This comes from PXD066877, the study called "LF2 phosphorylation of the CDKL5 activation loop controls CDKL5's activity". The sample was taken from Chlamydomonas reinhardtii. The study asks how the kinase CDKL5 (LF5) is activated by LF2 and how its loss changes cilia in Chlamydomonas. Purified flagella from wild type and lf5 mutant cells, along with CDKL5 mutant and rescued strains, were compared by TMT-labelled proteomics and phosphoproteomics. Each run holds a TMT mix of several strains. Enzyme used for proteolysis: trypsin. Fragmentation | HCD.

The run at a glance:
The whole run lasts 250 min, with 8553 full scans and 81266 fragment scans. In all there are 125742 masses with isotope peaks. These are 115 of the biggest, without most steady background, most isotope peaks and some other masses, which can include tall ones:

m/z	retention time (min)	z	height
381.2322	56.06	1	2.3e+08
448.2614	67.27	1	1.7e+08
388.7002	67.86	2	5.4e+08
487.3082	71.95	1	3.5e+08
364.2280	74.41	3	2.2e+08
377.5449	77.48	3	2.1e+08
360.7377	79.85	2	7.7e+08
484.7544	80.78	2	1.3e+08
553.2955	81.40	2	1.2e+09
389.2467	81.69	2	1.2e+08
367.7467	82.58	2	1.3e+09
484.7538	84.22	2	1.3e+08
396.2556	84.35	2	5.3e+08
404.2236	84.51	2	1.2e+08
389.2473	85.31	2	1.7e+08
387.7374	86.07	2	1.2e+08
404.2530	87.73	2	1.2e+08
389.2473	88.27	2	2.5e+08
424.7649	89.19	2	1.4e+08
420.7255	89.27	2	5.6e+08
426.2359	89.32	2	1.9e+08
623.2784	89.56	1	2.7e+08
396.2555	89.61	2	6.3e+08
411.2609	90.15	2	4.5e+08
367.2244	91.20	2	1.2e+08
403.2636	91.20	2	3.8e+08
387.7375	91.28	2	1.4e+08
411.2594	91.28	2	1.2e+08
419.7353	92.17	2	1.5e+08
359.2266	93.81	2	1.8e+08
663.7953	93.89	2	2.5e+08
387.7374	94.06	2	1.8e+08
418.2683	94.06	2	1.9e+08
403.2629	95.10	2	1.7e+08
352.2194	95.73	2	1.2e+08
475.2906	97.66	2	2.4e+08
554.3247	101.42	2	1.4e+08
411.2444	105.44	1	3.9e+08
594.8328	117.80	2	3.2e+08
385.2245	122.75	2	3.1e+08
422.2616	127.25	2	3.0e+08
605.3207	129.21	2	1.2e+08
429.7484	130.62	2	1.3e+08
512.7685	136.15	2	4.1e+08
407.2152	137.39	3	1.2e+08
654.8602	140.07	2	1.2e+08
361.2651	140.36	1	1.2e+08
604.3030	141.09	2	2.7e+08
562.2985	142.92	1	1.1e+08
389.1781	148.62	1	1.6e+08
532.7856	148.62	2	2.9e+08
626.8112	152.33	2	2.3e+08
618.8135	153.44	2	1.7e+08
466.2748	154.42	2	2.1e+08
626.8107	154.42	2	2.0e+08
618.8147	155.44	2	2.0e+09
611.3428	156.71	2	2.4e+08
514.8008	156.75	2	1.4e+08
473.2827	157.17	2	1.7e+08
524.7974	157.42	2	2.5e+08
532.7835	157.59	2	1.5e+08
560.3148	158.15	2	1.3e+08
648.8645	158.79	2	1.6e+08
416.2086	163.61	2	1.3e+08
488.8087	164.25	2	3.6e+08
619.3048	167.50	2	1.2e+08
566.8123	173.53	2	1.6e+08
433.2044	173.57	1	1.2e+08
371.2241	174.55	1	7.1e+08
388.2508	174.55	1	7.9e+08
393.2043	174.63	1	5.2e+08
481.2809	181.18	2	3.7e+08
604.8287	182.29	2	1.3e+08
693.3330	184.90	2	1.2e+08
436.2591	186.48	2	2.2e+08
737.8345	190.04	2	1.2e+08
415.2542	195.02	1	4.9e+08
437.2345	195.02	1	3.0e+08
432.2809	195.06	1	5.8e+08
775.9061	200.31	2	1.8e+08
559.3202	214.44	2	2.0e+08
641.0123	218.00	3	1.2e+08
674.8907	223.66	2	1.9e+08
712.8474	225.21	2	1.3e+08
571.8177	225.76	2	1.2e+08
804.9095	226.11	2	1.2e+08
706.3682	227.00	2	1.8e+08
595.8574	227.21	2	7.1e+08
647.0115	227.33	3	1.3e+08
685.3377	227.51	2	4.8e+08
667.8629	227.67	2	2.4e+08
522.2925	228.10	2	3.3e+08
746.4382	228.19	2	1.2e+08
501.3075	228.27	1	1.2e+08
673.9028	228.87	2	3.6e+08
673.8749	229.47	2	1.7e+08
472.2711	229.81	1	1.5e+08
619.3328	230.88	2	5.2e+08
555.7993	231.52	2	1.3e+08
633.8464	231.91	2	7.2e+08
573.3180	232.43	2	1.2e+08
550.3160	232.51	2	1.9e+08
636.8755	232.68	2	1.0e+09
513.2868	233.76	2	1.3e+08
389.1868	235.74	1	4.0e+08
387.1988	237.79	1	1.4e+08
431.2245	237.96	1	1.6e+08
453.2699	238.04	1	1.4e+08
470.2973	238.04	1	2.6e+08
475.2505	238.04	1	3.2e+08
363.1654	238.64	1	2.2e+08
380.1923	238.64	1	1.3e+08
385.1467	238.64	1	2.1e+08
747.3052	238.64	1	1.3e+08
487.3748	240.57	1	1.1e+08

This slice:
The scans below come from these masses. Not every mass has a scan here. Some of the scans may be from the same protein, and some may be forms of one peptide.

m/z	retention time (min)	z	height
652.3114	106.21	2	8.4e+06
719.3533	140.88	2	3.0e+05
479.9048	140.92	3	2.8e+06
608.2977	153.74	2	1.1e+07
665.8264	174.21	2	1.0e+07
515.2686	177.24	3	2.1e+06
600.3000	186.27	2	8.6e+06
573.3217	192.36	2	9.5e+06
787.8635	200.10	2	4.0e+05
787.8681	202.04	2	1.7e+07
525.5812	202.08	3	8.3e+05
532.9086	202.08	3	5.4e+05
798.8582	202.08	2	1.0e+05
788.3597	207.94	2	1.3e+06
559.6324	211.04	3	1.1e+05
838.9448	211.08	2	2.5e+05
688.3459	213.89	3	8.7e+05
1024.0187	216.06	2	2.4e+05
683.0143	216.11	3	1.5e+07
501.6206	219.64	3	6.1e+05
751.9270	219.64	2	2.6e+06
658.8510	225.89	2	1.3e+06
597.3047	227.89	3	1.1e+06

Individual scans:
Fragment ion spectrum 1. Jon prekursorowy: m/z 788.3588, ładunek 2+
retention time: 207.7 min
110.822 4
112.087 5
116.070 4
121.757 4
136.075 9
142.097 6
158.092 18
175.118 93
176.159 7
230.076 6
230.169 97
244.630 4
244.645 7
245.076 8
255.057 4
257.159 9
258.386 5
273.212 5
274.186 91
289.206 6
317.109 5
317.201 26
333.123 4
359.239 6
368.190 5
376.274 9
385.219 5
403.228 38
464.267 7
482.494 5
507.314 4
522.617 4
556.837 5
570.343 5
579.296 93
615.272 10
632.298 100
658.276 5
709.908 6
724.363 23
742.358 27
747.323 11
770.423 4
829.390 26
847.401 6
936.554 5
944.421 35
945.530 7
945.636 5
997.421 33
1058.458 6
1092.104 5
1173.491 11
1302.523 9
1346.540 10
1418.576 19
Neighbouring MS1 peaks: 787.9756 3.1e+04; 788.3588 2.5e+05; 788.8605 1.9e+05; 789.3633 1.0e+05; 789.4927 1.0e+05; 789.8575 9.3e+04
Assignment: (tmt)-SFDYSN(deam)NDEVR
Confidence: very strong, 99%
What each peak is: 112.087 (R-NH3 immonium), 136.075 (Y immonium), 158.092 (y1-NH3), 175.118 (y1), 230.076 (int. N(deam)N), 230.169 (whole tag), 245.076 (int. DE), 257.159 (y2-NH3), 274.186 (y2), 289.206 (a1), 317.109 (int. SN(deam)N), 317.201 (b1), 385.219 (y3-H2O), 403.228 (y3), 464.267 (b2), 579.296 (b3), 615.272 (y5-NH3), 632.298 (y5), 742.358 (b4), 747.323 (y6), 829.390 (b5), 944.421 (b6), 997.421 (y8), 1058.458 (b7), 1173.491 (b8), 1302.523 (b9)

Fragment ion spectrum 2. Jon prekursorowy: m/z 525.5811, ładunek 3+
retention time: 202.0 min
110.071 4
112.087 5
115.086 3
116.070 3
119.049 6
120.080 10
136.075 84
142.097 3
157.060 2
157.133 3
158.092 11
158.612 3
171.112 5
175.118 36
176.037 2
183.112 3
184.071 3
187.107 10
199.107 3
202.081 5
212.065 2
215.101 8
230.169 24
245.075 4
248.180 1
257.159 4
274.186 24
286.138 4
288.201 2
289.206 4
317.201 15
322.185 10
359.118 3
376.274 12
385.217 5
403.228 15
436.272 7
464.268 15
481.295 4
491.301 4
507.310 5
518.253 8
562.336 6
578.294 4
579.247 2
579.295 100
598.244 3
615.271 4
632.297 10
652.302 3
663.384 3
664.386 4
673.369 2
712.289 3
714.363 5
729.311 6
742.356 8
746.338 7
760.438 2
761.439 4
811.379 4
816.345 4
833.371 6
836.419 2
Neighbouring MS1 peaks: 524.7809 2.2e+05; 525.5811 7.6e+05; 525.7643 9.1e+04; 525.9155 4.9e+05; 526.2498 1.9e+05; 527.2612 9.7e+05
Against scan 1, this peptide measures about 0.98 Da lighter. The peaks in common include scan 1's b1, b2, b3, b4, y1, y2, y3 and y5. Shifted by that mass: scan 1's y6 to 746.338.
Assignment: (tmt)-SFDYSNNDEVR
Confidence: very strong, 99%
What each peak is: 112.087 (R-NH3 immonium), 120.080 (F immonium), 136.075 (Y immonium), 158.092 (y1-NH3), 175.118 (y1), 184.071 (int. SN-H2O), 202.081 (int. SN), 230.169 (whole tag), 245.075 (int. DE), 257.159 (y2-NH3), 274.186 (y2), 289.206 (a1), 317.201 (b1), 359.118 (int. NDE), 385.217 (y3-H2O), 403.228 (y3), 436.272 (a2), 464.268 (b2), 518.253 (y4), 579.295 (b3), 615.271 (y5-NH3), 632.297 (y5), 714.363 (a4), 729.311 (y6-NH3), 742.356 (b4), 746.338 (y6), 811.379 (b5-H2O), 816.345 (y7-NH3), 833.371 (y7)

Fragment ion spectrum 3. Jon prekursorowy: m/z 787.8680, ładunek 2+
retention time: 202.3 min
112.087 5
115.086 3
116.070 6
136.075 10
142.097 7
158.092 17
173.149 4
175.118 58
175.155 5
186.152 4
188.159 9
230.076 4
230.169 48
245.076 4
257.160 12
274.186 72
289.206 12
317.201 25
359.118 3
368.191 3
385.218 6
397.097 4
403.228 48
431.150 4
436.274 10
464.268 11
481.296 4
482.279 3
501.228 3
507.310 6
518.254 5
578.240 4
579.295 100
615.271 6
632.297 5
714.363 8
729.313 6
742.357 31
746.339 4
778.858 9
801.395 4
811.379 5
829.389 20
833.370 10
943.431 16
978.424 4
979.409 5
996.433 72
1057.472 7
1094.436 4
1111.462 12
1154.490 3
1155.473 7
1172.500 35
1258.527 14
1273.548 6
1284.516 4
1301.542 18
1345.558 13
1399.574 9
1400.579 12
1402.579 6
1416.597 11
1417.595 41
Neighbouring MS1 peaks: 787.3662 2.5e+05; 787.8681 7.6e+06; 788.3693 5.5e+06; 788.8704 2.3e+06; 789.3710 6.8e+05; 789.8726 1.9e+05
The same neutral mass as scan 2, at another charge and at about the same time. The peaks in common include scan 2's b4, y1, y2, y3, y4, y5, y6 and y7.
Assignment: (tmt)-SFDYSNNDEVR
Confidence: very strong, 99%
What each peak is: 112.087 (R-NH3 immonium), 136.075 (Y immonium), 158.092 (y1-NH3), 175.118 (y1), 230.076 (int. ND), 230.169 (whole tag), 245.076 (int. DE), 257.160 (y2-NH3), 274.186 (y2), 289.206 (a1), 317.201 (b1), 359.118 (int. NDE), 385.218 (y3-H2O), 403.228 (y3), 431.150 (int. SNND), 436.274 (a2), 464.268 (b2), 501.228 (y4-NH3), 518.254 (y4), 579.295 (b3), 615.271 (y5-NH3), 632.297 (y5), 714.363 (a4), 729.313 (y6-NH3), 742.357 (b4), 746.339 (y6), 778.858 (precursor-H2O^2), 801.395 (a5), 811.379 (b5-H2O), 829.389 (b5), 833.370 (y7), 943.431 (b6), 978.424 (y8-H2O), 979.409 (y8-NH3), 996.433 (y8), 1057.472 (b7), 1094.436 (y9-NH3), 1111.462 (y9), 1154.490 (b8-H2O), 1155.473 (b8-NH3), 1172.500 (b8), 1258.527 (y10), 1273.548 (a9), 1284.516 (b9-NH3), 1301.542 (b9)

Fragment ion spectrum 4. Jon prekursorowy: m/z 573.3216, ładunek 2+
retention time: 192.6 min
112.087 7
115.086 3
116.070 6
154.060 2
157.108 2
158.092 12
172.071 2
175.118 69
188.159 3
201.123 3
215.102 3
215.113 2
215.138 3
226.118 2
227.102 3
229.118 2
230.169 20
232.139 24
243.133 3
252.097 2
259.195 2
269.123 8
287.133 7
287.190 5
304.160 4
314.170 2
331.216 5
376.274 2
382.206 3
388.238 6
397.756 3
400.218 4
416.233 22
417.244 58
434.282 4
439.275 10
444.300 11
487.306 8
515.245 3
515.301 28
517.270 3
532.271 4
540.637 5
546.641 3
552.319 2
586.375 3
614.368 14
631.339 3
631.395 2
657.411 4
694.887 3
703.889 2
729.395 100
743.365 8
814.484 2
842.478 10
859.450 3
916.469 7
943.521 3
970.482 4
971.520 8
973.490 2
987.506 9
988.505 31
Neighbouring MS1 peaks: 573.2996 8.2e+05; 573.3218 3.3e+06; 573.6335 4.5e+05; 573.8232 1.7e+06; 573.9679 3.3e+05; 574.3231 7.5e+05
Assignment: (tmt)-GEVVDIER
Confidence: very strong, 99%
What each peak is: 112.087 (R-NH3 immonium), 157.108 (y1-H2O), 158.092 (y1-NH3), 175.118 (y1), 201.123 (int. EV-CO), 215.102 (int. VD), 215.138 (int. IE-CO), 229.118 (int. EV), 230.169 (whole tag), 243.133 (int. IE), 259.195 (a1), 287.133 (y2-NH3), 287.190 (b1), 304.160 (y2), 314.170 (int. VVD), 388.238 (a2), 400.218 (y3-NH3), 416.233 (b2), 417.244 (y3), 487.306 (a3), 515.245 (y4-NH3), 515.301 (b3), 532.271 (y4), 586.375 (a4), 614.368 (b4), 631.339 (y5), 729.395 (b5), 814.484 (a6), 842.478 (b6), 859.450 (y7), 943.521 (a7), 971.520 (b7)

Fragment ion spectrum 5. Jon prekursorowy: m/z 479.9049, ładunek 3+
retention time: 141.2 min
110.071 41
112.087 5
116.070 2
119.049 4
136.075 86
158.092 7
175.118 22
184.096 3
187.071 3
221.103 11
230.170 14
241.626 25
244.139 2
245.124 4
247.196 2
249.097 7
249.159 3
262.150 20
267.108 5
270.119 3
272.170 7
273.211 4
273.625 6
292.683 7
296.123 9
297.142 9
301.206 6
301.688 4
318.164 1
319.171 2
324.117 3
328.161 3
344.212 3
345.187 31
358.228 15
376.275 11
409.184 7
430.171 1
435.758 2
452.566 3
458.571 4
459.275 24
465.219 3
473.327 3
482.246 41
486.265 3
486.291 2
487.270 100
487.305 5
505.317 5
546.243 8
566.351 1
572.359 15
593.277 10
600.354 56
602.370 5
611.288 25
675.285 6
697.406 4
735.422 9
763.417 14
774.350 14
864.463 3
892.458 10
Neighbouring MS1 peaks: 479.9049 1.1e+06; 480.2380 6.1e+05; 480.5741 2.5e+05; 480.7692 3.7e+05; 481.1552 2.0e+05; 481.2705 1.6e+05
Assignment: (tmt)-AGELYEHM(ox)SR
Confidence: very strong, 99%
What each peak is: 110.071 (H immonium), 112.087 (R-NH3 immonium), 136.075 (Y immonium), 158.092 (y1-NH3), 175.118 (y1), 187.071 (int. GE), 230.170 (whole tag), 241.626 (y4-CH4SO^2), 244.139 (y2-H2O), 245.124 (y2-NH3), 249.097 (int. EH-H2O), 262.150 (y2), 267.108 (int. EH), 273.211 (a1), 273.625 (y4^2), 301.206 (b1), 345.187 (y3-CH4SO), 358.228 (b2), 409.184 (y3), 430.171 (int. YEH), 458.571 (precursor-CH4SO^3), 459.275 (a3), 482.246 (y4-CH4SO), 487.270 (b3), 546.243 (y4), 572.359 (a4), 600.354 (b4), 611.288 (y5-CH4SO), 675.285 (y5), 735.422 (a5), 763.417 (b5), 774.350 (y6-CH4SO), 864.463 (a6), 892.458 (b6)

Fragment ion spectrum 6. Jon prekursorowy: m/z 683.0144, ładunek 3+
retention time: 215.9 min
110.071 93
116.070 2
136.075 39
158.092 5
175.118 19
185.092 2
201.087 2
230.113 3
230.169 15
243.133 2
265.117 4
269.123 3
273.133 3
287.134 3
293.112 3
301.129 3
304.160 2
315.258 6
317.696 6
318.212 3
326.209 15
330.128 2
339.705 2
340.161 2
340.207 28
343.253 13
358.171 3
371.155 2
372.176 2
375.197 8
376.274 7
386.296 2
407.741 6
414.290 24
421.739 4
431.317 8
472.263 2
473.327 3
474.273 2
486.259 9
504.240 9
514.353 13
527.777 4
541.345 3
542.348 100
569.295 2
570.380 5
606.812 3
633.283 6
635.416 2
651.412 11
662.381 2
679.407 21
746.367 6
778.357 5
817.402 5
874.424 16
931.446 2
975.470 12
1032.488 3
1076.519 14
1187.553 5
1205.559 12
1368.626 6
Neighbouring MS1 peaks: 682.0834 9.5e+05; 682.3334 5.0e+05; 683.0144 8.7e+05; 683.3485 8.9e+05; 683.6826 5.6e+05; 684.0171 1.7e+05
Assignment: (tmt)-IAQHYETTGALEEAER
Confidence: very strong, 99%
What each peak is: 110.071 (H immonium), 136.075 (Y immonium), 158.092 (y1-NH3), 175.118 (y1), 201.087 (int. EA), 230.113 (int. TGA), 230.169 (whole tag), 243.133 (int. LE), 265.117 (int. YE-CO), 273.133 (int. HY-CO), 287.134 (y2-NH3), 293.112 (int. YE), 301.129 (int. HY), 304.160 (y2), 315.258 (a1), 330.128 (int. EEA), 340.207 (b4^2), 343.253 (b1), 358.171 (y3-NH3), 372.176 (int. LEE), 375.197 (y3), 386.296 (a2), 414.290 (b2), 421.739 (b5^2), 486.259 (b6^2), 504.240 (y4), 514.353 (a3), 527.777 (b7-H2O^2), 542.348 (b3), 606.812 (b9-H2O^2), 633.283 (y5), 651.412 (a4), 662.381 (b4-NH3), 679.407 (b4), 746.367 (y6), 817.402 (y7), 874.424 (y8), 975.470 (y9), 1076.519 (y10), 1187.553 (y11-H2O), 1205.559 (y11), 1368.626 (y12)

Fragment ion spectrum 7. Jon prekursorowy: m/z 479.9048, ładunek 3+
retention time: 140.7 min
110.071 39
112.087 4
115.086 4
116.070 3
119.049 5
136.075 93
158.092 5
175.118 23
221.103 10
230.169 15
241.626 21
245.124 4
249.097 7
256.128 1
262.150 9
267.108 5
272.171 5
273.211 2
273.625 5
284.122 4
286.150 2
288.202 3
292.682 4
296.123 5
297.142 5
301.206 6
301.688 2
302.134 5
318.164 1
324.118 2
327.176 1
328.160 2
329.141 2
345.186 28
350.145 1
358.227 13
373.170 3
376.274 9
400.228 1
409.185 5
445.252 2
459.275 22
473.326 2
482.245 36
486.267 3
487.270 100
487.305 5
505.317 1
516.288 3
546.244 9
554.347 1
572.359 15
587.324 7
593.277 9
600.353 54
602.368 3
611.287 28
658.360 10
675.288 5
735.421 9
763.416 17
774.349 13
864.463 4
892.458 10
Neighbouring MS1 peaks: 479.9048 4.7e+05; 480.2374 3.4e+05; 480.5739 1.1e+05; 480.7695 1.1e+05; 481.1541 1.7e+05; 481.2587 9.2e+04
Same precursor as scan 5. Shared peaks include that scan's b5, b6, y1, y2, y3, y4, y4^2 and y5.
Assignment: (tmt)-AGELYEHM(ox)SR
Confidence: very strong, 99%
What each peak is: 110.071 (H immonium), 112.087 (R-NH3 immonium), 136.075 (Y immonium), 158.092 (y1-NH3), 175.118 (y1), 230.169 (whole tag), 241.626 (y4-CH4SO^2), 245.124 (y2-NH3), 249.097 (int. EH-H2O), 262.150 (y2), 267.108 (int. EH), 273.211 (a1), 273.625 (y4^2), 301.206 (b1), 329.141 (y5-H2O^2), 345.186 (y3-CH4SO), 358.227 (b2), 409.185 (y3), 459.275 (a3), 482.245 (y4-CH4SO), 487.270 (b3), 546.244 (y4), 572.359 (a4), 600.353 (b4), 611.287 (y5-CH4SO), 675.288 (y5), 735.421 (a5), 763.416 (b5), 774.349 (y6-CH4SO), 864.463 (a6), 892.458 (b6)

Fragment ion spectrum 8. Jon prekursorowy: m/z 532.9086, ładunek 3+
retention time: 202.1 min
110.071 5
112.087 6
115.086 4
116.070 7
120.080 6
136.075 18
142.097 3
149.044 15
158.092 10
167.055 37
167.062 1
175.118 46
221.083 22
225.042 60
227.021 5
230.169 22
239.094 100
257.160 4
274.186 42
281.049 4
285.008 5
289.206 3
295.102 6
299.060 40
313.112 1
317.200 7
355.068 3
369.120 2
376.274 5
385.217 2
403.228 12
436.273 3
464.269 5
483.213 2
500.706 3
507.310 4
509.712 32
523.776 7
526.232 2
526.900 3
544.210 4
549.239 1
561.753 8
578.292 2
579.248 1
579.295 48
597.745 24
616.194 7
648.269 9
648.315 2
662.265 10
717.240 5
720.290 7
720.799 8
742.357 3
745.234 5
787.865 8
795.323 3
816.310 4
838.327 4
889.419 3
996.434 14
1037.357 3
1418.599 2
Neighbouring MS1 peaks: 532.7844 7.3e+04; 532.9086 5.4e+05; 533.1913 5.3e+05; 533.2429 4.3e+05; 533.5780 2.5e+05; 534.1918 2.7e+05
Relative to scan 2, the neutral mass is about 21.98 Da heavier. Recurring here: that scan's b1, b2, b3, b4, y1, y2 and y3.
Assignment: (tmt)-SFDYSNNDEVR with a sodium ion in place of a proton (+21.982 Da); the site is not settled
Confidence: strong, 90%
What each peak is: 112.087 (R-NH3 immonium), 120.080 (F immonium), 136.075 (Y immonium), 158.092 (y1-NH3), 175.118 (y1), 230.169 (whole tag), 257.160 (y2-NH3), 274.186 (y2), 289.206 (a1), 317.200 (b1), 385.217 (y3-H2O), 403.228 (y3), 436.273 (a2), 464.269 (b2), 500.706 (y8-H2O^2), 509.712 (y8^2), 526.900 (precursor-H2O^3), 579.295 (b3), 742.357 (b4), 838.327 (y7-NH3)

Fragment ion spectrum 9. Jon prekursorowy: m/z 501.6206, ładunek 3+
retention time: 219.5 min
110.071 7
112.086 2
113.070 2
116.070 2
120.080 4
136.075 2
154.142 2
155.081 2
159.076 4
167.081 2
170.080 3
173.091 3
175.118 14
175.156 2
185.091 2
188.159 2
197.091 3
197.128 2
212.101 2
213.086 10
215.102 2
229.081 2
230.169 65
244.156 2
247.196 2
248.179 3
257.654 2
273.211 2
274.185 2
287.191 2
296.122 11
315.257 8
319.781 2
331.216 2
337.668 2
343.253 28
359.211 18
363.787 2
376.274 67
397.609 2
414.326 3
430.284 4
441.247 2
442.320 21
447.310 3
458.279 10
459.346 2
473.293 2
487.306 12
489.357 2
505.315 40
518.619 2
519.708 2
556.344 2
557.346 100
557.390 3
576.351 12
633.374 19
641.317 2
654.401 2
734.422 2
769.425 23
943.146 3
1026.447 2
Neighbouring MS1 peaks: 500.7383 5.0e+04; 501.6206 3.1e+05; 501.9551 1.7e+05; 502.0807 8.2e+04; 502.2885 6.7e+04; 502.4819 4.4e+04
Assignment: (tmt)-LVDPDTGAEK(tmt)
Confidence: very strong, 99%
What each peak is: 159.076 (int. TG), 185.091 (int. DP-CO), 213.086 (int. DP), 215.102 (int. VD), 230.169 (whole tag), 244.156 (y2-H2O^2), 315.257 (a1), 343.253 (b1), 376.274 (y1), 414.326 (a2), 442.320 (b2), 487.306 (y2-H2O), 505.315 (y2), 557.346 (b3), 576.351 (y3), 633.374 (y4), 654.401 (b4), 734.422 (y5), 769.425 (b5)

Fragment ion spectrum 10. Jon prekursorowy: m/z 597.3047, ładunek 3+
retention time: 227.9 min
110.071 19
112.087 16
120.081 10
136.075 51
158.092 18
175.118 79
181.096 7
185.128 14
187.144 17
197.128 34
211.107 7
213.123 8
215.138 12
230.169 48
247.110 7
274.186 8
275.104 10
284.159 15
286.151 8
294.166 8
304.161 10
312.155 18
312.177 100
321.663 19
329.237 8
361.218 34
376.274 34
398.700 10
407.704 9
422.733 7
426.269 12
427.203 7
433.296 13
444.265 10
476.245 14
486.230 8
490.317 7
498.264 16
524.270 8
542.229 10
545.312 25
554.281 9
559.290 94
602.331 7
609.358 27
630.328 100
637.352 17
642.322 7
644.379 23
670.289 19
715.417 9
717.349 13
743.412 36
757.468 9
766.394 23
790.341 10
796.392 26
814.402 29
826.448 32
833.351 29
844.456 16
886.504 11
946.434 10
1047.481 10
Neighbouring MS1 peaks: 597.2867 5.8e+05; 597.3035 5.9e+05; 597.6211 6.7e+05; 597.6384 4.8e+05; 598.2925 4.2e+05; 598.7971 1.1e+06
Assignment: (tmt)-VDDAITLYQDN(deam)HR
Confidence: very strong, 99%
What each peak is: 110.071 (H immonium), 112.087 (R-NH3 immonium), 136.075 (Y immonium), 158.092 (y1-NH3), 175.118 (y1), 185.128 (int. AI), 187.144 (int. IT-CO), 197.128 (int. IT-H2O), 215.138 (int. IT), 230.169 (whole tag), 294.166 (y2-H2O), 312.177 (y2), 329.237 (b1), 427.203 (y3), 444.265 (b2), 542.229 (y4), 559.290 (b3), 602.331 (a4), 630.328 (b4), 670.289 (y5), 715.417 (a5), 743.412 (b5), 826.448 (b6-H2O), 833.351 (y6), 844.456 (b6), 946.434 (y7), 1047.481 (y8)

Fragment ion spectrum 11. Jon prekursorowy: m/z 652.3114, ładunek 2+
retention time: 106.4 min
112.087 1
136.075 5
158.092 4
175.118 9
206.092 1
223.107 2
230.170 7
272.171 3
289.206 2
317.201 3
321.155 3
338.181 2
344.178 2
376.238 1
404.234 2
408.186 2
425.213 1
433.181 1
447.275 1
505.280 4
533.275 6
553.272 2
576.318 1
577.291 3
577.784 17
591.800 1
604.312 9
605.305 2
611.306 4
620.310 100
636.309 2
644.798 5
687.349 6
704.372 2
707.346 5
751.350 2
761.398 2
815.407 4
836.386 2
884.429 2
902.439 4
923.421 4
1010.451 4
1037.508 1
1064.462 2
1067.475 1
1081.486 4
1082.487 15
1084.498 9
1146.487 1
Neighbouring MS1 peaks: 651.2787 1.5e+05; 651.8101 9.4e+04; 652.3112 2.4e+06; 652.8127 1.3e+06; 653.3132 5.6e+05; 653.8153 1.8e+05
Assignment: (tmt)-SSEAM(ox)QSYR
Confidence: very strong, 99%
What each peak is: 112.087 (R-NH3 immonium), 136.075 (Y immonium), 158.092 (y1-NH3), 175.118 (y1), 230.170 (whole tag), 289.206 (a1), 317.201 (b1), 321.155 (y2-NH3), 338.181 (y2), 376.238 (a2), 404.234 (b2), 408.186 (y3-NH3), 425.213 (y3), 505.280 (a3), 533.275 (b3), 553.272 (y4), 576.318 (a4), 604.312 (b4), 620.310 (precursor-CH4SO^2), 636.309 (y5-CH4SO), 687.349 (b5-CH4SO), 707.346 (y6-CH4SO), 751.350 (b5), 815.407 (b6-CH4SO), 836.386 (y7-CH4SO), 902.439 (b7-CH4SO), 923.421 (y8-CH4SO)

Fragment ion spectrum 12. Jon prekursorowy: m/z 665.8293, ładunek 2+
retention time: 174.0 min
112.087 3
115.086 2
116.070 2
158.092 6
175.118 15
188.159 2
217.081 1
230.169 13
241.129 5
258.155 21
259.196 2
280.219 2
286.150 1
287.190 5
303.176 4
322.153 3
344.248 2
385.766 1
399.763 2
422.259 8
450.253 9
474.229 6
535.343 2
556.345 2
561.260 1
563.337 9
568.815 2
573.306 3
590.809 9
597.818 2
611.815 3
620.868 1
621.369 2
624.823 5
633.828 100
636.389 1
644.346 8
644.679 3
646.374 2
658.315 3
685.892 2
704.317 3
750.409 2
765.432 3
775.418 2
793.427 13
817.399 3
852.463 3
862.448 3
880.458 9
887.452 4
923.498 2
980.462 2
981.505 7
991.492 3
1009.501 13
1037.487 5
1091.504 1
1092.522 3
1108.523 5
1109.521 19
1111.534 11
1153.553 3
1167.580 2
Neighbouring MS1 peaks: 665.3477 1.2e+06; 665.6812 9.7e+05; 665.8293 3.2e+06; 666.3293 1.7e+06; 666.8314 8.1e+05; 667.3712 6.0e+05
Assignment: (tmt)-GYLTESEM(ox)R
Confidence: very strong, 99%
What each peak is: 112.087 (R-NH3 immonium), 158.092 (y1-NH3), 175.118 (y1), 230.169 (whole tag), 258.155 (y2-CH4SO), 259.196 (a1), 287.190 (b1), 322.153 (y2), 422.259 (a2), 450.253 (b2), 474.229 (y4-CH4SO), 535.343 (a3), 563.337 (b3), 633.828 (precursor-CH4SO^2), 646.374 (b4-H2O), 704.317 (y6-CH4SO), 765.432 (a5), 775.418 (b5-H2O), 793.427 (b5), 817.399 (y7-CH4SO), 852.463 (a6), 862.448 (b6-H2O), 880.458 (b6), 980.462 (y8-CH4SO), 981.505 (a7), 991.492 (b7-H2O), 1009.501 (b7)

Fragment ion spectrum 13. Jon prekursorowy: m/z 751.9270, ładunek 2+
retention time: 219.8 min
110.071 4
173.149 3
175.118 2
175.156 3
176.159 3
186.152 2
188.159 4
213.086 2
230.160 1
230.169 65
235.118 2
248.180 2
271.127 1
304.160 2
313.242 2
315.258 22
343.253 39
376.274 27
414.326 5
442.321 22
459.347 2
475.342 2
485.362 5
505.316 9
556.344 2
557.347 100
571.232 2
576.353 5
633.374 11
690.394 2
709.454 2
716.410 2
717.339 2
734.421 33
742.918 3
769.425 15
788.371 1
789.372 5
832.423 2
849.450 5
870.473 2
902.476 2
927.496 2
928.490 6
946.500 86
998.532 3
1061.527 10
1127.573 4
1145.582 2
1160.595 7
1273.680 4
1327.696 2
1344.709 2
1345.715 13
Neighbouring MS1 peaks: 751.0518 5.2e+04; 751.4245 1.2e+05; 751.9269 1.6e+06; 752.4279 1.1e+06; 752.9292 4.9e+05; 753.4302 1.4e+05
Same neutral mass as scan 9, at another charge and at about the same time. Recurring here: scan 9's b2, b3, b5, y1, y2, y3, y4 and y5.
Assignment: (tmt)-LVDPDTGAEK(tmt)
Confidence: very strong, 99%
What each peak is: 213.086 (int. DP), 230.169 (whole tag), 315.258 (a1), 343.253 (b1), 376.274 (y1), 414.326 (a2), 442.321 (b2), 505.316 (y2), 557.347 (b3), 571.232 (int. PDTGAE), 576.353 (y3), 633.374 (y4), 716.410 (y5-H2O), 734.421 (y5), 742.918 (precursor-H2O^2), 769.425 (b5), 832.423 (y6-NH3), 849.450 (y6), 870.473 (b6), 927.496 (b7), 928.490 (y7-H2O), 946.500 (y7), 998.532 (b8), 1061.527 (y8), 1127.573 (b9), 1160.595 (y9)

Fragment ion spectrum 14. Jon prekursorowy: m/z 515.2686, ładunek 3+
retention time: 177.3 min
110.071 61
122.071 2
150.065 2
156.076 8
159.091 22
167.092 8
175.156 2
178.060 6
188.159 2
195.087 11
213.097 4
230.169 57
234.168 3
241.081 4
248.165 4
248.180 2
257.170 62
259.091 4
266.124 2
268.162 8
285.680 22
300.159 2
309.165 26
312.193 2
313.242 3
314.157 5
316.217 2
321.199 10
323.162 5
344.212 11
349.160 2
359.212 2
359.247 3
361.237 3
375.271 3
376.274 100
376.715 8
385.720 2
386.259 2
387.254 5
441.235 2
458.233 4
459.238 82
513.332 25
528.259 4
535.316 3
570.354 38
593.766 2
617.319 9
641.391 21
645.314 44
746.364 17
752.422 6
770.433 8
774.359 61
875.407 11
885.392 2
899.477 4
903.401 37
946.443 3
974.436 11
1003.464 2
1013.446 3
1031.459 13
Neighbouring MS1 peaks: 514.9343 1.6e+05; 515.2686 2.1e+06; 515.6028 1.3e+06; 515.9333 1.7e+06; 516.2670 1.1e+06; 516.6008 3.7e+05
Assignment: (tmt)-NDWEEAGHK(tmt)
Confidence: very strong, 99%
What each peak is: 110.071 (H immonium), 159.091 (W immonium), 167.092 (int. GH-CO), 195.087 (int. GH), 230.169 (whole tag), 241.081 (int. EE-H2O), 257.170 (y2^2), 259.091 (int. EE), 266.124 (int. AGH), 285.680 (y3^2), 316.217 (a1), 321.199 (y4^2), 344.212 (b1), 359.247 (y1-NH3), 376.274 (y1), 376.715 (y5-H2O^2), 385.720 (y5^2), 459.238 (b2), 513.332 (y2), 570.354 (y3), 617.319 (a3), 641.391 (y4), 645.314 (b3), 746.364 (a4), 752.422 (y5-H2O), 770.433 (y5), 774.359 (b4), 875.407 (a5), 885.392 (b5-H2O), 899.477 (y6), 903.401 (b5), 946.443 (a6), 974.436 (b6), 1003.464 (a7), 1013.446 (b7-H2O), 1031.459 (b7)

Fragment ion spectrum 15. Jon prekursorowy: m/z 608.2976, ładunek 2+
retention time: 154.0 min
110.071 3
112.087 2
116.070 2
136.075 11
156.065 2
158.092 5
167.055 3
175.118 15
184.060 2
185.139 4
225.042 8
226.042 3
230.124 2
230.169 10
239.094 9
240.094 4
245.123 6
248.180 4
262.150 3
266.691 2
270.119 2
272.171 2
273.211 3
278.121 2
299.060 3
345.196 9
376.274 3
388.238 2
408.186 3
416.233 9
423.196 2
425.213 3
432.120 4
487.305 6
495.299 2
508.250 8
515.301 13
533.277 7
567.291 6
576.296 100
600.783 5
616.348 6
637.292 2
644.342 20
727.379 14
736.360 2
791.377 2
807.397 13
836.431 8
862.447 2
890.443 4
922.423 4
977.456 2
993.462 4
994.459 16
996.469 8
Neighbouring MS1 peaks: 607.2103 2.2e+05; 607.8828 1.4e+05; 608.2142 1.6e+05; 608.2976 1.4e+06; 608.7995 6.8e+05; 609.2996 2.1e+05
Assignment: (tmt)-DAVEM(ox)YSR
Confidence: very strong, 99%
What each peak is: 112.087 (R-NH3 immonium), 136.075 (Y immonium), 158.092 (y1-NH3), 175.118 (y1), 230.169 (whole tag), 245.123 (y2-NH3), 262.150 (y2), 345.196 (b1), 388.238 (a2), 408.186 (y3-NH3), 416.233 (b2), 425.213 (y3), 487.305 (a3), 508.250 (y4-CH4SO), 515.301 (b3), 576.296 (precursor-CH4SO^2), 616.348 (a4), 637.292 (y5-CH4SO), 644.342 (b4), 727.379 (b5-CH4SO), 736.360 (y6-CH4SO), 791.377 (b5), 807.397 (y7-CH4SO), 890.443 (b6-CH4SO)

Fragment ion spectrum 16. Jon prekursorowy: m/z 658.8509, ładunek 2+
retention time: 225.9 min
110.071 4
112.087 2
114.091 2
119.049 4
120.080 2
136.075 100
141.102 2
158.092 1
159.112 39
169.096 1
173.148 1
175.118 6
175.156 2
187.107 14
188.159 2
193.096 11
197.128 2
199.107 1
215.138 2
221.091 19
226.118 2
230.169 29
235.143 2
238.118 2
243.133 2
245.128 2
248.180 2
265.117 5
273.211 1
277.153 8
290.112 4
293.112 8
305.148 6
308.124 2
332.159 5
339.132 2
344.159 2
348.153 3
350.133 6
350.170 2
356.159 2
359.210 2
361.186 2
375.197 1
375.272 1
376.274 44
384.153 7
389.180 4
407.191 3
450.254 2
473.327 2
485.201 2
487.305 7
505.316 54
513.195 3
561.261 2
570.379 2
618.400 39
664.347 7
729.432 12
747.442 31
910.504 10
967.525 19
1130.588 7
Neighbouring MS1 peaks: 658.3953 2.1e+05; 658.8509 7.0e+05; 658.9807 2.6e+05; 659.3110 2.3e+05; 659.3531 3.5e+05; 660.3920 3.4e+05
Assignment: SVYGYEIEK(tmt)
Confidence: very strong, 99%
What each peak is: 136.075 (Y immonium), 159.112 (a2), 169.096 (b2-H2O), 187.107 (b2), 193.096 (int. YG-CO), 215.138 (int. EI-CO), 221.091 (int. YG), 230.169 (whole tag), 243.133 (int. EI), 265.117 (int. YE-CO), 293.112 (int. YE), 332.159 (b3-H2O), 350.133 (int. GYE), 350.170 (b3), 376.274 (y1), 384.153 (int. YGY), 389.180 (b4-H2O), 407.191 (b4), 487.305 (y2-H2O), 505.316 (y2), 513.195 (int. YGYE), 618.400 (y3), 729.432 (y4-H2O), 747.442 (y4), 910.504 (y5), 967.525 (y6), 1130.588 (y7)

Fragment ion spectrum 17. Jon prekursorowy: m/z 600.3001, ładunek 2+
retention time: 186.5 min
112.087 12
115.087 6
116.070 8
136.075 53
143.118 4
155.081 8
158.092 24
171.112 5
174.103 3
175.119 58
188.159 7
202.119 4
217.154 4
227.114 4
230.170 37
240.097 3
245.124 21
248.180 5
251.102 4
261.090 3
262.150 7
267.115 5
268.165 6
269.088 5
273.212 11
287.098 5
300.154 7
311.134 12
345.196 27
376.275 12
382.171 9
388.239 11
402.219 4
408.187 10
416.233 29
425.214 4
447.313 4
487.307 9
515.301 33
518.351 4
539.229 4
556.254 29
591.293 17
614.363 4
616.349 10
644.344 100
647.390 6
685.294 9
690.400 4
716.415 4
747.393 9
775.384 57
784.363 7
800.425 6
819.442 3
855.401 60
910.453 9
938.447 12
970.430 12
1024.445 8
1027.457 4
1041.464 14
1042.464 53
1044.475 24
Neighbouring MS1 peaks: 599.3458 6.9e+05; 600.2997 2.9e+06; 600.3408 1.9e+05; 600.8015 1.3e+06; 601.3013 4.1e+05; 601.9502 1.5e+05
Against scan 15, the neutral mass is about 15.99 Da lighter. The peaks in common include that scan's b1, b2, b3, b4, y1, y2 and y3. Moved by the same mass: scan 15's b5 to 775.384.
Assignment: (tmt)-DAVEMYSR
Confidence: very strong, 99%
What each peak is: 112.087 (R-NH3 immonium), 136.075 (Y immonium), 143.118 (int. AV-CO), 158.092 (y1-NH3), 171.112 (int. AV), 175.119 (y1), 230.170 (whole tag), 245.124 (y2-NH3), 251.102 (int. YS), 261.090 (int. EM), 262.150 (y2), 300.154 (int. AVE), 345.196 (b1), 388.239 (a2), 408.187 (y3-NH3), 416.233 (b2), 425.214 (y3), 487.307 (a3), 515.301 (b3), 539.229 (y4-NH3), 556.254 (y4), 591.293 (precursor-H2O^2), 616.349 (a4), 644.344 (b4), 685.294 (y5), 747.393 (a5), 775.384 (b5), 784.363 (y6), 855.401 (y7), 910.453 (a6), 938.447 (b6)

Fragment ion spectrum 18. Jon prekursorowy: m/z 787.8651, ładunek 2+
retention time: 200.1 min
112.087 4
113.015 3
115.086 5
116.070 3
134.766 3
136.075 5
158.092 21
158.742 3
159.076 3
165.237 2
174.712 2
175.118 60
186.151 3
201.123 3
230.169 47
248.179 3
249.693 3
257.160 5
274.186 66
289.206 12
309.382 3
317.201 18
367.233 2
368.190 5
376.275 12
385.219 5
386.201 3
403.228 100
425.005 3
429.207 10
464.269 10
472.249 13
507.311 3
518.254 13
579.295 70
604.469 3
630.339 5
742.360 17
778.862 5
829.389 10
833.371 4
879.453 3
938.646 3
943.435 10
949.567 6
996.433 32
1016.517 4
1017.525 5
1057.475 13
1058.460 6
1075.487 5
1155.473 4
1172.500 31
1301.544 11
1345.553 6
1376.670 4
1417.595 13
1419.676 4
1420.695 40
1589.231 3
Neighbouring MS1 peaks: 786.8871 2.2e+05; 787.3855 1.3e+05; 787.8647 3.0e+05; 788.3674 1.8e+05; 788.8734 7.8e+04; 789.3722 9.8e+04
The same precursor as scan 3, but 2 min earlier. The peaks in common include scan 3's b8, b9, y1, y2, y3, y4, y7 and y8.
Assignment: (tmt)-SFDYSNNDEVR
Confidence: very strong, 99%
What each peak is: 112.087 (R-NH3 immonium), 136.075 (Y immonium), 158.092 (y1-NH3), 175.118 (y1), 230.169 (whole tag), 257.160 (y2-NH3), 274.186 (y2), 289.206 (a1), 317.201 (b1), 385.219 (y3-H2O), 386.201 (y3-NH3), 403.228 (y3), 464.269 (b2), 518.254 (y4), 579.295 (b3), 742.360 (b4), 778.862 (precursor-H2O^2), 829.389 (b5), 833.371 (y7), 943.435 (b6), 996.433 (y8), 1057.475 (b7), 1155.473 (b8-NH3), 1172.500 (b8), 1301.544 (b9)

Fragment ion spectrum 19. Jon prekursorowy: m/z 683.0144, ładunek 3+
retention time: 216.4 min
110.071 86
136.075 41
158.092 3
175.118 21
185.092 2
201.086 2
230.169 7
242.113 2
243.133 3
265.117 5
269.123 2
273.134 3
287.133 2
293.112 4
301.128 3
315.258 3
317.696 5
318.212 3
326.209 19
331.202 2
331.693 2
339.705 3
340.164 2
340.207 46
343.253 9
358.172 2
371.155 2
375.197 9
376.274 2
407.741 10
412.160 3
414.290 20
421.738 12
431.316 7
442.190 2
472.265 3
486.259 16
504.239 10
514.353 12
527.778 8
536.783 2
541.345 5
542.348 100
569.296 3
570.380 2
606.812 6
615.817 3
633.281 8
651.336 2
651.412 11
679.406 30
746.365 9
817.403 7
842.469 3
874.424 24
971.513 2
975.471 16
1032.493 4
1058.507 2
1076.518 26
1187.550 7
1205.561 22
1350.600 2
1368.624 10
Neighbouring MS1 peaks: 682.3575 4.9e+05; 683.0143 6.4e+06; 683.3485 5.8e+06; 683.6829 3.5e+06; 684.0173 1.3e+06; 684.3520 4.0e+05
Same precursor as scan 6. Shared peaks include scan 6's y5, y6, y7, y8, y9, y10, y11 and y12.
Assignment: (tmt)-IAQHYETTGALEEAER
Confidence: very strong, 99%
What each peak is: 110.071 (H immonium), 136.075 (Y immonium), 158.092 (y1-NH3), 175.118 (y1), 201.086 (int. EA), 230.169 (whole tag), 243.133 (int. LE), 265.117 (int. YE-CO), 273.134 (int. HY-CO), 287.133 (y2-NH3), 293.112 (int. YE), 301.128 (int. HY), 315.258 (a1), 331.202 (b4-H2O^2), 331.693 (b4-NH3^2), 340.207 (b4^2), 343.253 (b1), 358.172 (y3-NH3), 375.197 (y3), 414.290 (b2), 421.738 (b5^2), 486.259 (b6^2), 504.239 (y4), 514.353 (a3), 527.778 (b7-H2O^2), 536.783 (b7^2), 542.348 (b3), 606.812 (b9-H2O^2), 615.817 (b9^2), 633.281 (y5), 651.336 (b10^2), 651.412 (a4), 679.406 (b4), 746.365 (y6), 817.403 (y7), 842.469 (b5), 874.424 (y8), 971.513 (b6), 975.471 (y9), 1058.507 (y10-H2O), 1076.518 (y10), 1187.550 (y11-H2O), 1205.561 (y11), 1350.600 (y12-H2O), 1368.624 (y12)

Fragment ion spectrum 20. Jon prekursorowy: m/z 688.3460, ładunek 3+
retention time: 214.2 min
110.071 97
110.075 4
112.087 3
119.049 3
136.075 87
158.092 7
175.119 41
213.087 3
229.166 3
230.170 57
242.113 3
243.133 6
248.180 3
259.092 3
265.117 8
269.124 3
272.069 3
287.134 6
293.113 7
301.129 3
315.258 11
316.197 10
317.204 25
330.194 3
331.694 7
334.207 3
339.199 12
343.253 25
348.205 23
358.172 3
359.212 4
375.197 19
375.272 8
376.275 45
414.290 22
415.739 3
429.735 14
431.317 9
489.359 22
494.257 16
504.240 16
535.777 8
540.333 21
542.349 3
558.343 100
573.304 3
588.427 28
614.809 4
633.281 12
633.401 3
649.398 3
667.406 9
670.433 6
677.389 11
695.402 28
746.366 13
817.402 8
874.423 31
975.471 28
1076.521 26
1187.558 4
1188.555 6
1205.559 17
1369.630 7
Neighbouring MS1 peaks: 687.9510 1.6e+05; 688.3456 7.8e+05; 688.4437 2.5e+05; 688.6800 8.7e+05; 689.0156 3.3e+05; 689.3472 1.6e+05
Against scan 6, the neutral mass is about 15.99 Da heavier. Recurring here: scan 6's y4, y5, y6, y7, y8, y9, y10 and y11. Moved by the same mass, divided by the ion's charge: scan 6's b4 to 695.402, b4^2 to 348.205, b5^2 to 429.735, b6^2 to 494.257.
Assignment: (tmt)-IAQH(ox)YETTGALEEAER
Confidence: weak, 50%
What each peak is: 110.071 (H immonium), 112.087 (R-NH3 immonium), 136.075 (Y immonium), 158.092 (y1-NH3), 175.119 (y1), 230.170 (whole tag), 243.133 (int. LE), 259.092 (int. EE), 265.117 (int. YE-CO), 287.134 (y2-NH3), 293.113 (int. YE), 315.258 (a1), 339.199 (b4-H2O^2), 343.253 (b1), 348.205 (b4^2), 358.172 (y3-NH3), 375.197 (y3), 414.290 (b2), 429.735 (b5^2), 494.257 (b6^2), 504.240 (y4), 535.777 (b7-H2O^2), 542.349 (b3), 614.809 (b9-H2O^2), 633.281 (y5), 667.406 (a4), 677.389 (b4-H2O), 695.402 (b4), 746.366 (y6), 817.402 (y7), 874.423 (y8), 975.471 (y9), 1076.521 (y10), 1187.558 (y11-H2O), 1205.559 (y11)

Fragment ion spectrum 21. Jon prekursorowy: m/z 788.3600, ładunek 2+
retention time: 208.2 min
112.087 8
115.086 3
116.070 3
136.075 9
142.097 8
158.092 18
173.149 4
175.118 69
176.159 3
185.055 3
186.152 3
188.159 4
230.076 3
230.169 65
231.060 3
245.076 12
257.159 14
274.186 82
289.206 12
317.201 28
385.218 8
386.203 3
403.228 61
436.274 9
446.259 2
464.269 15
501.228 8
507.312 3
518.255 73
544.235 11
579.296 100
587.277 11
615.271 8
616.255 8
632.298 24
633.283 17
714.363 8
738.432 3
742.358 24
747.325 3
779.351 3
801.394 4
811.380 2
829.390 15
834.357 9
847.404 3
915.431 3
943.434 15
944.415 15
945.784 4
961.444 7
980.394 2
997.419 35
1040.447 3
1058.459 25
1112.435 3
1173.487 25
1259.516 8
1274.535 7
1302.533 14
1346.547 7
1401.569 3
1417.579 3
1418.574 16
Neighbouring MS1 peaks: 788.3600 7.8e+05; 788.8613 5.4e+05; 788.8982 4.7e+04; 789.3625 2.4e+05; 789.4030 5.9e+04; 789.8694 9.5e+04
Same precursor as scan 1. A modification may sit on another residue here, which would move the fragments between the two sites. Shared peaks include that scan's b7, b8, b9, y1, y2, y3, y6 and y8.
Assignment: (tmt)-SFDYSNN(deam)DEVR
Confidence: strong, 90%
Next best: (tmt)-SFDYSN(deam)NDEVR - very weak, 5%
The fragments leave the site open.
What each peak is, assuming the first: 112.087 (R-NH3 immonium), 136.075 (Y immonium), 158.092 (y1-NH3), 175.118 (y1), 230.076 (int. NN(deam)), 230.169 (whole tag), 231.060 (int. N(deam)D), 245.076 (int. DE), 257.159 (y2-NH3), 274.186 (y2), 289.206 (a1), 317.201 (b1), 385.218 (y3-H2O), 386.203 (y3-NH3), 403.228 (y3), 436.274 (a2), 446.259 (b2-H2O), 464.269 (b2), 501.228 (y4-NH3), 518.255 (y4), 579.296 (b3), 615.271 (y5-H2O), 616.255 (y5-NH3), 633.283 (y5), 714.363 (a4), 742.358 (b4), 747.325 (y6), 779.351 (precursor-H2O^2), 801.394 (a5), 811.380 (b5-H2O), 829.390 (b5), 834.357 (y7), 943.434 (b6), 980.394 (y8-NH3), 997.419 (y8), 1040.447 (b7-H2O), 1058.459 (b7), 1173.487 (b8), 1259.516 (y10), 1274.535 (a9), 1302.533 (b9)

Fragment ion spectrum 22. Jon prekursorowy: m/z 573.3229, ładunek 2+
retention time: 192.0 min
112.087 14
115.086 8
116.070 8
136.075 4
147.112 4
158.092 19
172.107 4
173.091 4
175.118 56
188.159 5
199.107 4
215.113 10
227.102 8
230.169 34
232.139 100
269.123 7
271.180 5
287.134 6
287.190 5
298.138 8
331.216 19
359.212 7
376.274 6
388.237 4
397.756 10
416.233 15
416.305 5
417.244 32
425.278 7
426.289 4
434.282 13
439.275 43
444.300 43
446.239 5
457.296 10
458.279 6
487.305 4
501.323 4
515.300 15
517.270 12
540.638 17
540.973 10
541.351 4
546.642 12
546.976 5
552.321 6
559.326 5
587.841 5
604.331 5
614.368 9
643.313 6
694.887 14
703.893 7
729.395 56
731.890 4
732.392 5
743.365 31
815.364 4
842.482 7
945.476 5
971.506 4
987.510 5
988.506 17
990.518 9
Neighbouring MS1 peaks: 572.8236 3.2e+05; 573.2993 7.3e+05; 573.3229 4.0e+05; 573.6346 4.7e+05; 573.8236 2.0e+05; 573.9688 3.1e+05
Same precursor as scan 4. Shared peaks include that scan's b1, b2, b3, b4, b5, b6, y1 and y3.
Assignment: (tmt)-GEVVDIER
Confidence: very strong, 99%
What each peak is: 112.087 (R-NH3 immonium), 158.092 (y1-NH3), 175.118 (y1), 230.169 (whole tag), 287.134 (y2-NH3), 287.190 (b1), 388.237 (a2), 416.233 (b2), 417.244 (y3), 487.305 (a3), 515.300 (b3), 614.368 (b4), 729.395 (b5), 842.482 (b6)

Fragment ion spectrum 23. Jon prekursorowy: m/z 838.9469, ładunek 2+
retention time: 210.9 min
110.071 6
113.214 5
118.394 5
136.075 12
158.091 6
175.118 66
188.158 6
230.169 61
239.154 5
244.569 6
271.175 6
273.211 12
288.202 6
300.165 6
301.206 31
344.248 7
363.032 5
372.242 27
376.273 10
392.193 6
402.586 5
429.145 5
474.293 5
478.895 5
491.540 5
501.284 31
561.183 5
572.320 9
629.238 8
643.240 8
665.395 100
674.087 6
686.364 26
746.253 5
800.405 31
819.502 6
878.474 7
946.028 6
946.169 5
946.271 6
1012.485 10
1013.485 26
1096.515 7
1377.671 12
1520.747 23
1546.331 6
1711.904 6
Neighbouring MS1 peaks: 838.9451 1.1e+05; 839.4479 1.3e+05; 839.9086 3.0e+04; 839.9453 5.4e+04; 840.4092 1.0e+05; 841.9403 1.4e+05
Assignment: (tmt)-AAEANNPN(deam)TYIIR
Confidence: strong, 90%
What each peak is: 136.075 (Y immonium), 158.091 (y1-NH3), 175.118 (y1), 230.169 (whole tag), 271.175 (y2-NH3), 273.211 (a1), 288.202 (y2), 301.206 (b1), 344.248 (a2), 372.242 (b2), 501.284 (b3), 572.320 (b4), 665.395 (y5), 686.364 (b5), 800.405 (b6), 1012.485 (b8), 1096.515 (b9-NH3)

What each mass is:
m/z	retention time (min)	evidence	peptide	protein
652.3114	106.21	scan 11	(tmt)-SSEAM(ox)QSYR	IFT172
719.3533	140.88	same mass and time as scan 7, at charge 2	(tmt)-AGELYEHM(ox)SR	IFT172
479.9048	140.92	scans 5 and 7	(tmt)-AGELYEHM(ox)SR	IFT172
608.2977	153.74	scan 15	(tmt)-DAVEM(ox)YSR	IFT172
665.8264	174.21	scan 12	(tmt)-GYLTESEM(ox)R	IFT172
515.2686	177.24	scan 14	(tmt)-NDWEEAGHK(tmt)	IFT172
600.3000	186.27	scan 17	(tmt)-DAVEMYSR	IFT172
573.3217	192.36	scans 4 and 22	(tmt)-GEVVDIER	IFT172
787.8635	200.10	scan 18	(tmt)-SFDYSNNDEVR	IFT172
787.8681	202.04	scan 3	(tmt)-SFDYSNNDEVR	IFT172
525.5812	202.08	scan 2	(tmt)-SFDYSNNDEVR	IFT172
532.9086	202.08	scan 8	(tmt)-SFDYSNNDEVR and a sodium ion in place of a proton (+21.982 Da), position not fixed by the fragments	IFT172
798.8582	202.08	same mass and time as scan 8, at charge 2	(tmt)-SFDYSNNDEVR, carrying a sodium ion in place of a proton (+21.982 Da) at an undetermined site	IFT172
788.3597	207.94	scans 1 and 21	(tmt)-SFDYSN(deam)NDEVR	IFT172
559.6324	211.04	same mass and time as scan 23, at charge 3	(tmt)-AAEANNPN(deam)TYIIR	IFT172
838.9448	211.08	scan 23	(tmt)-AAEANNPN(deam)TYIIR	IFT172
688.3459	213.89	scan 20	(tmt)-IAQH(ox)YETTGALEEAER (uncertain)	IFT172, if the peptide is right
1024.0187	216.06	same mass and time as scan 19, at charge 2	(tmt)-IAQHYETTGALEEAER	IFT172
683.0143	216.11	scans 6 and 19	(tmt)-IAQHYETTGALEEAER	IFT172
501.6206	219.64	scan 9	(tmt)-LVDPDTGAEK(tmt)	IFT172
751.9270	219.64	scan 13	(tmt)-LVDPDTGAEK(tmt)	IFT172
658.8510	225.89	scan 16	SVYGYEIEK(tmt)	IFT172
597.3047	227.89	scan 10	(tmt)-VDDAITLYQDN(deam)HR	IFT172

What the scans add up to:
- Scans 1, 2, 3, 4, 5, 6, 7, 8, 9, 10, 11, 12, 13, 14, 15, 16, 17, 18, 19, 21, 22 and 23: 12 peptides of Intraflagellar transport protein 172 (IFT172, Q5DM57). These scans cover residues 57-69, 94-103, 236-246, 278-286, 356-364, 569-576, 712-724, 819-837, 922-937, 947-954 and 967-975 of its 1755 residues. Scan 20 may belong here too.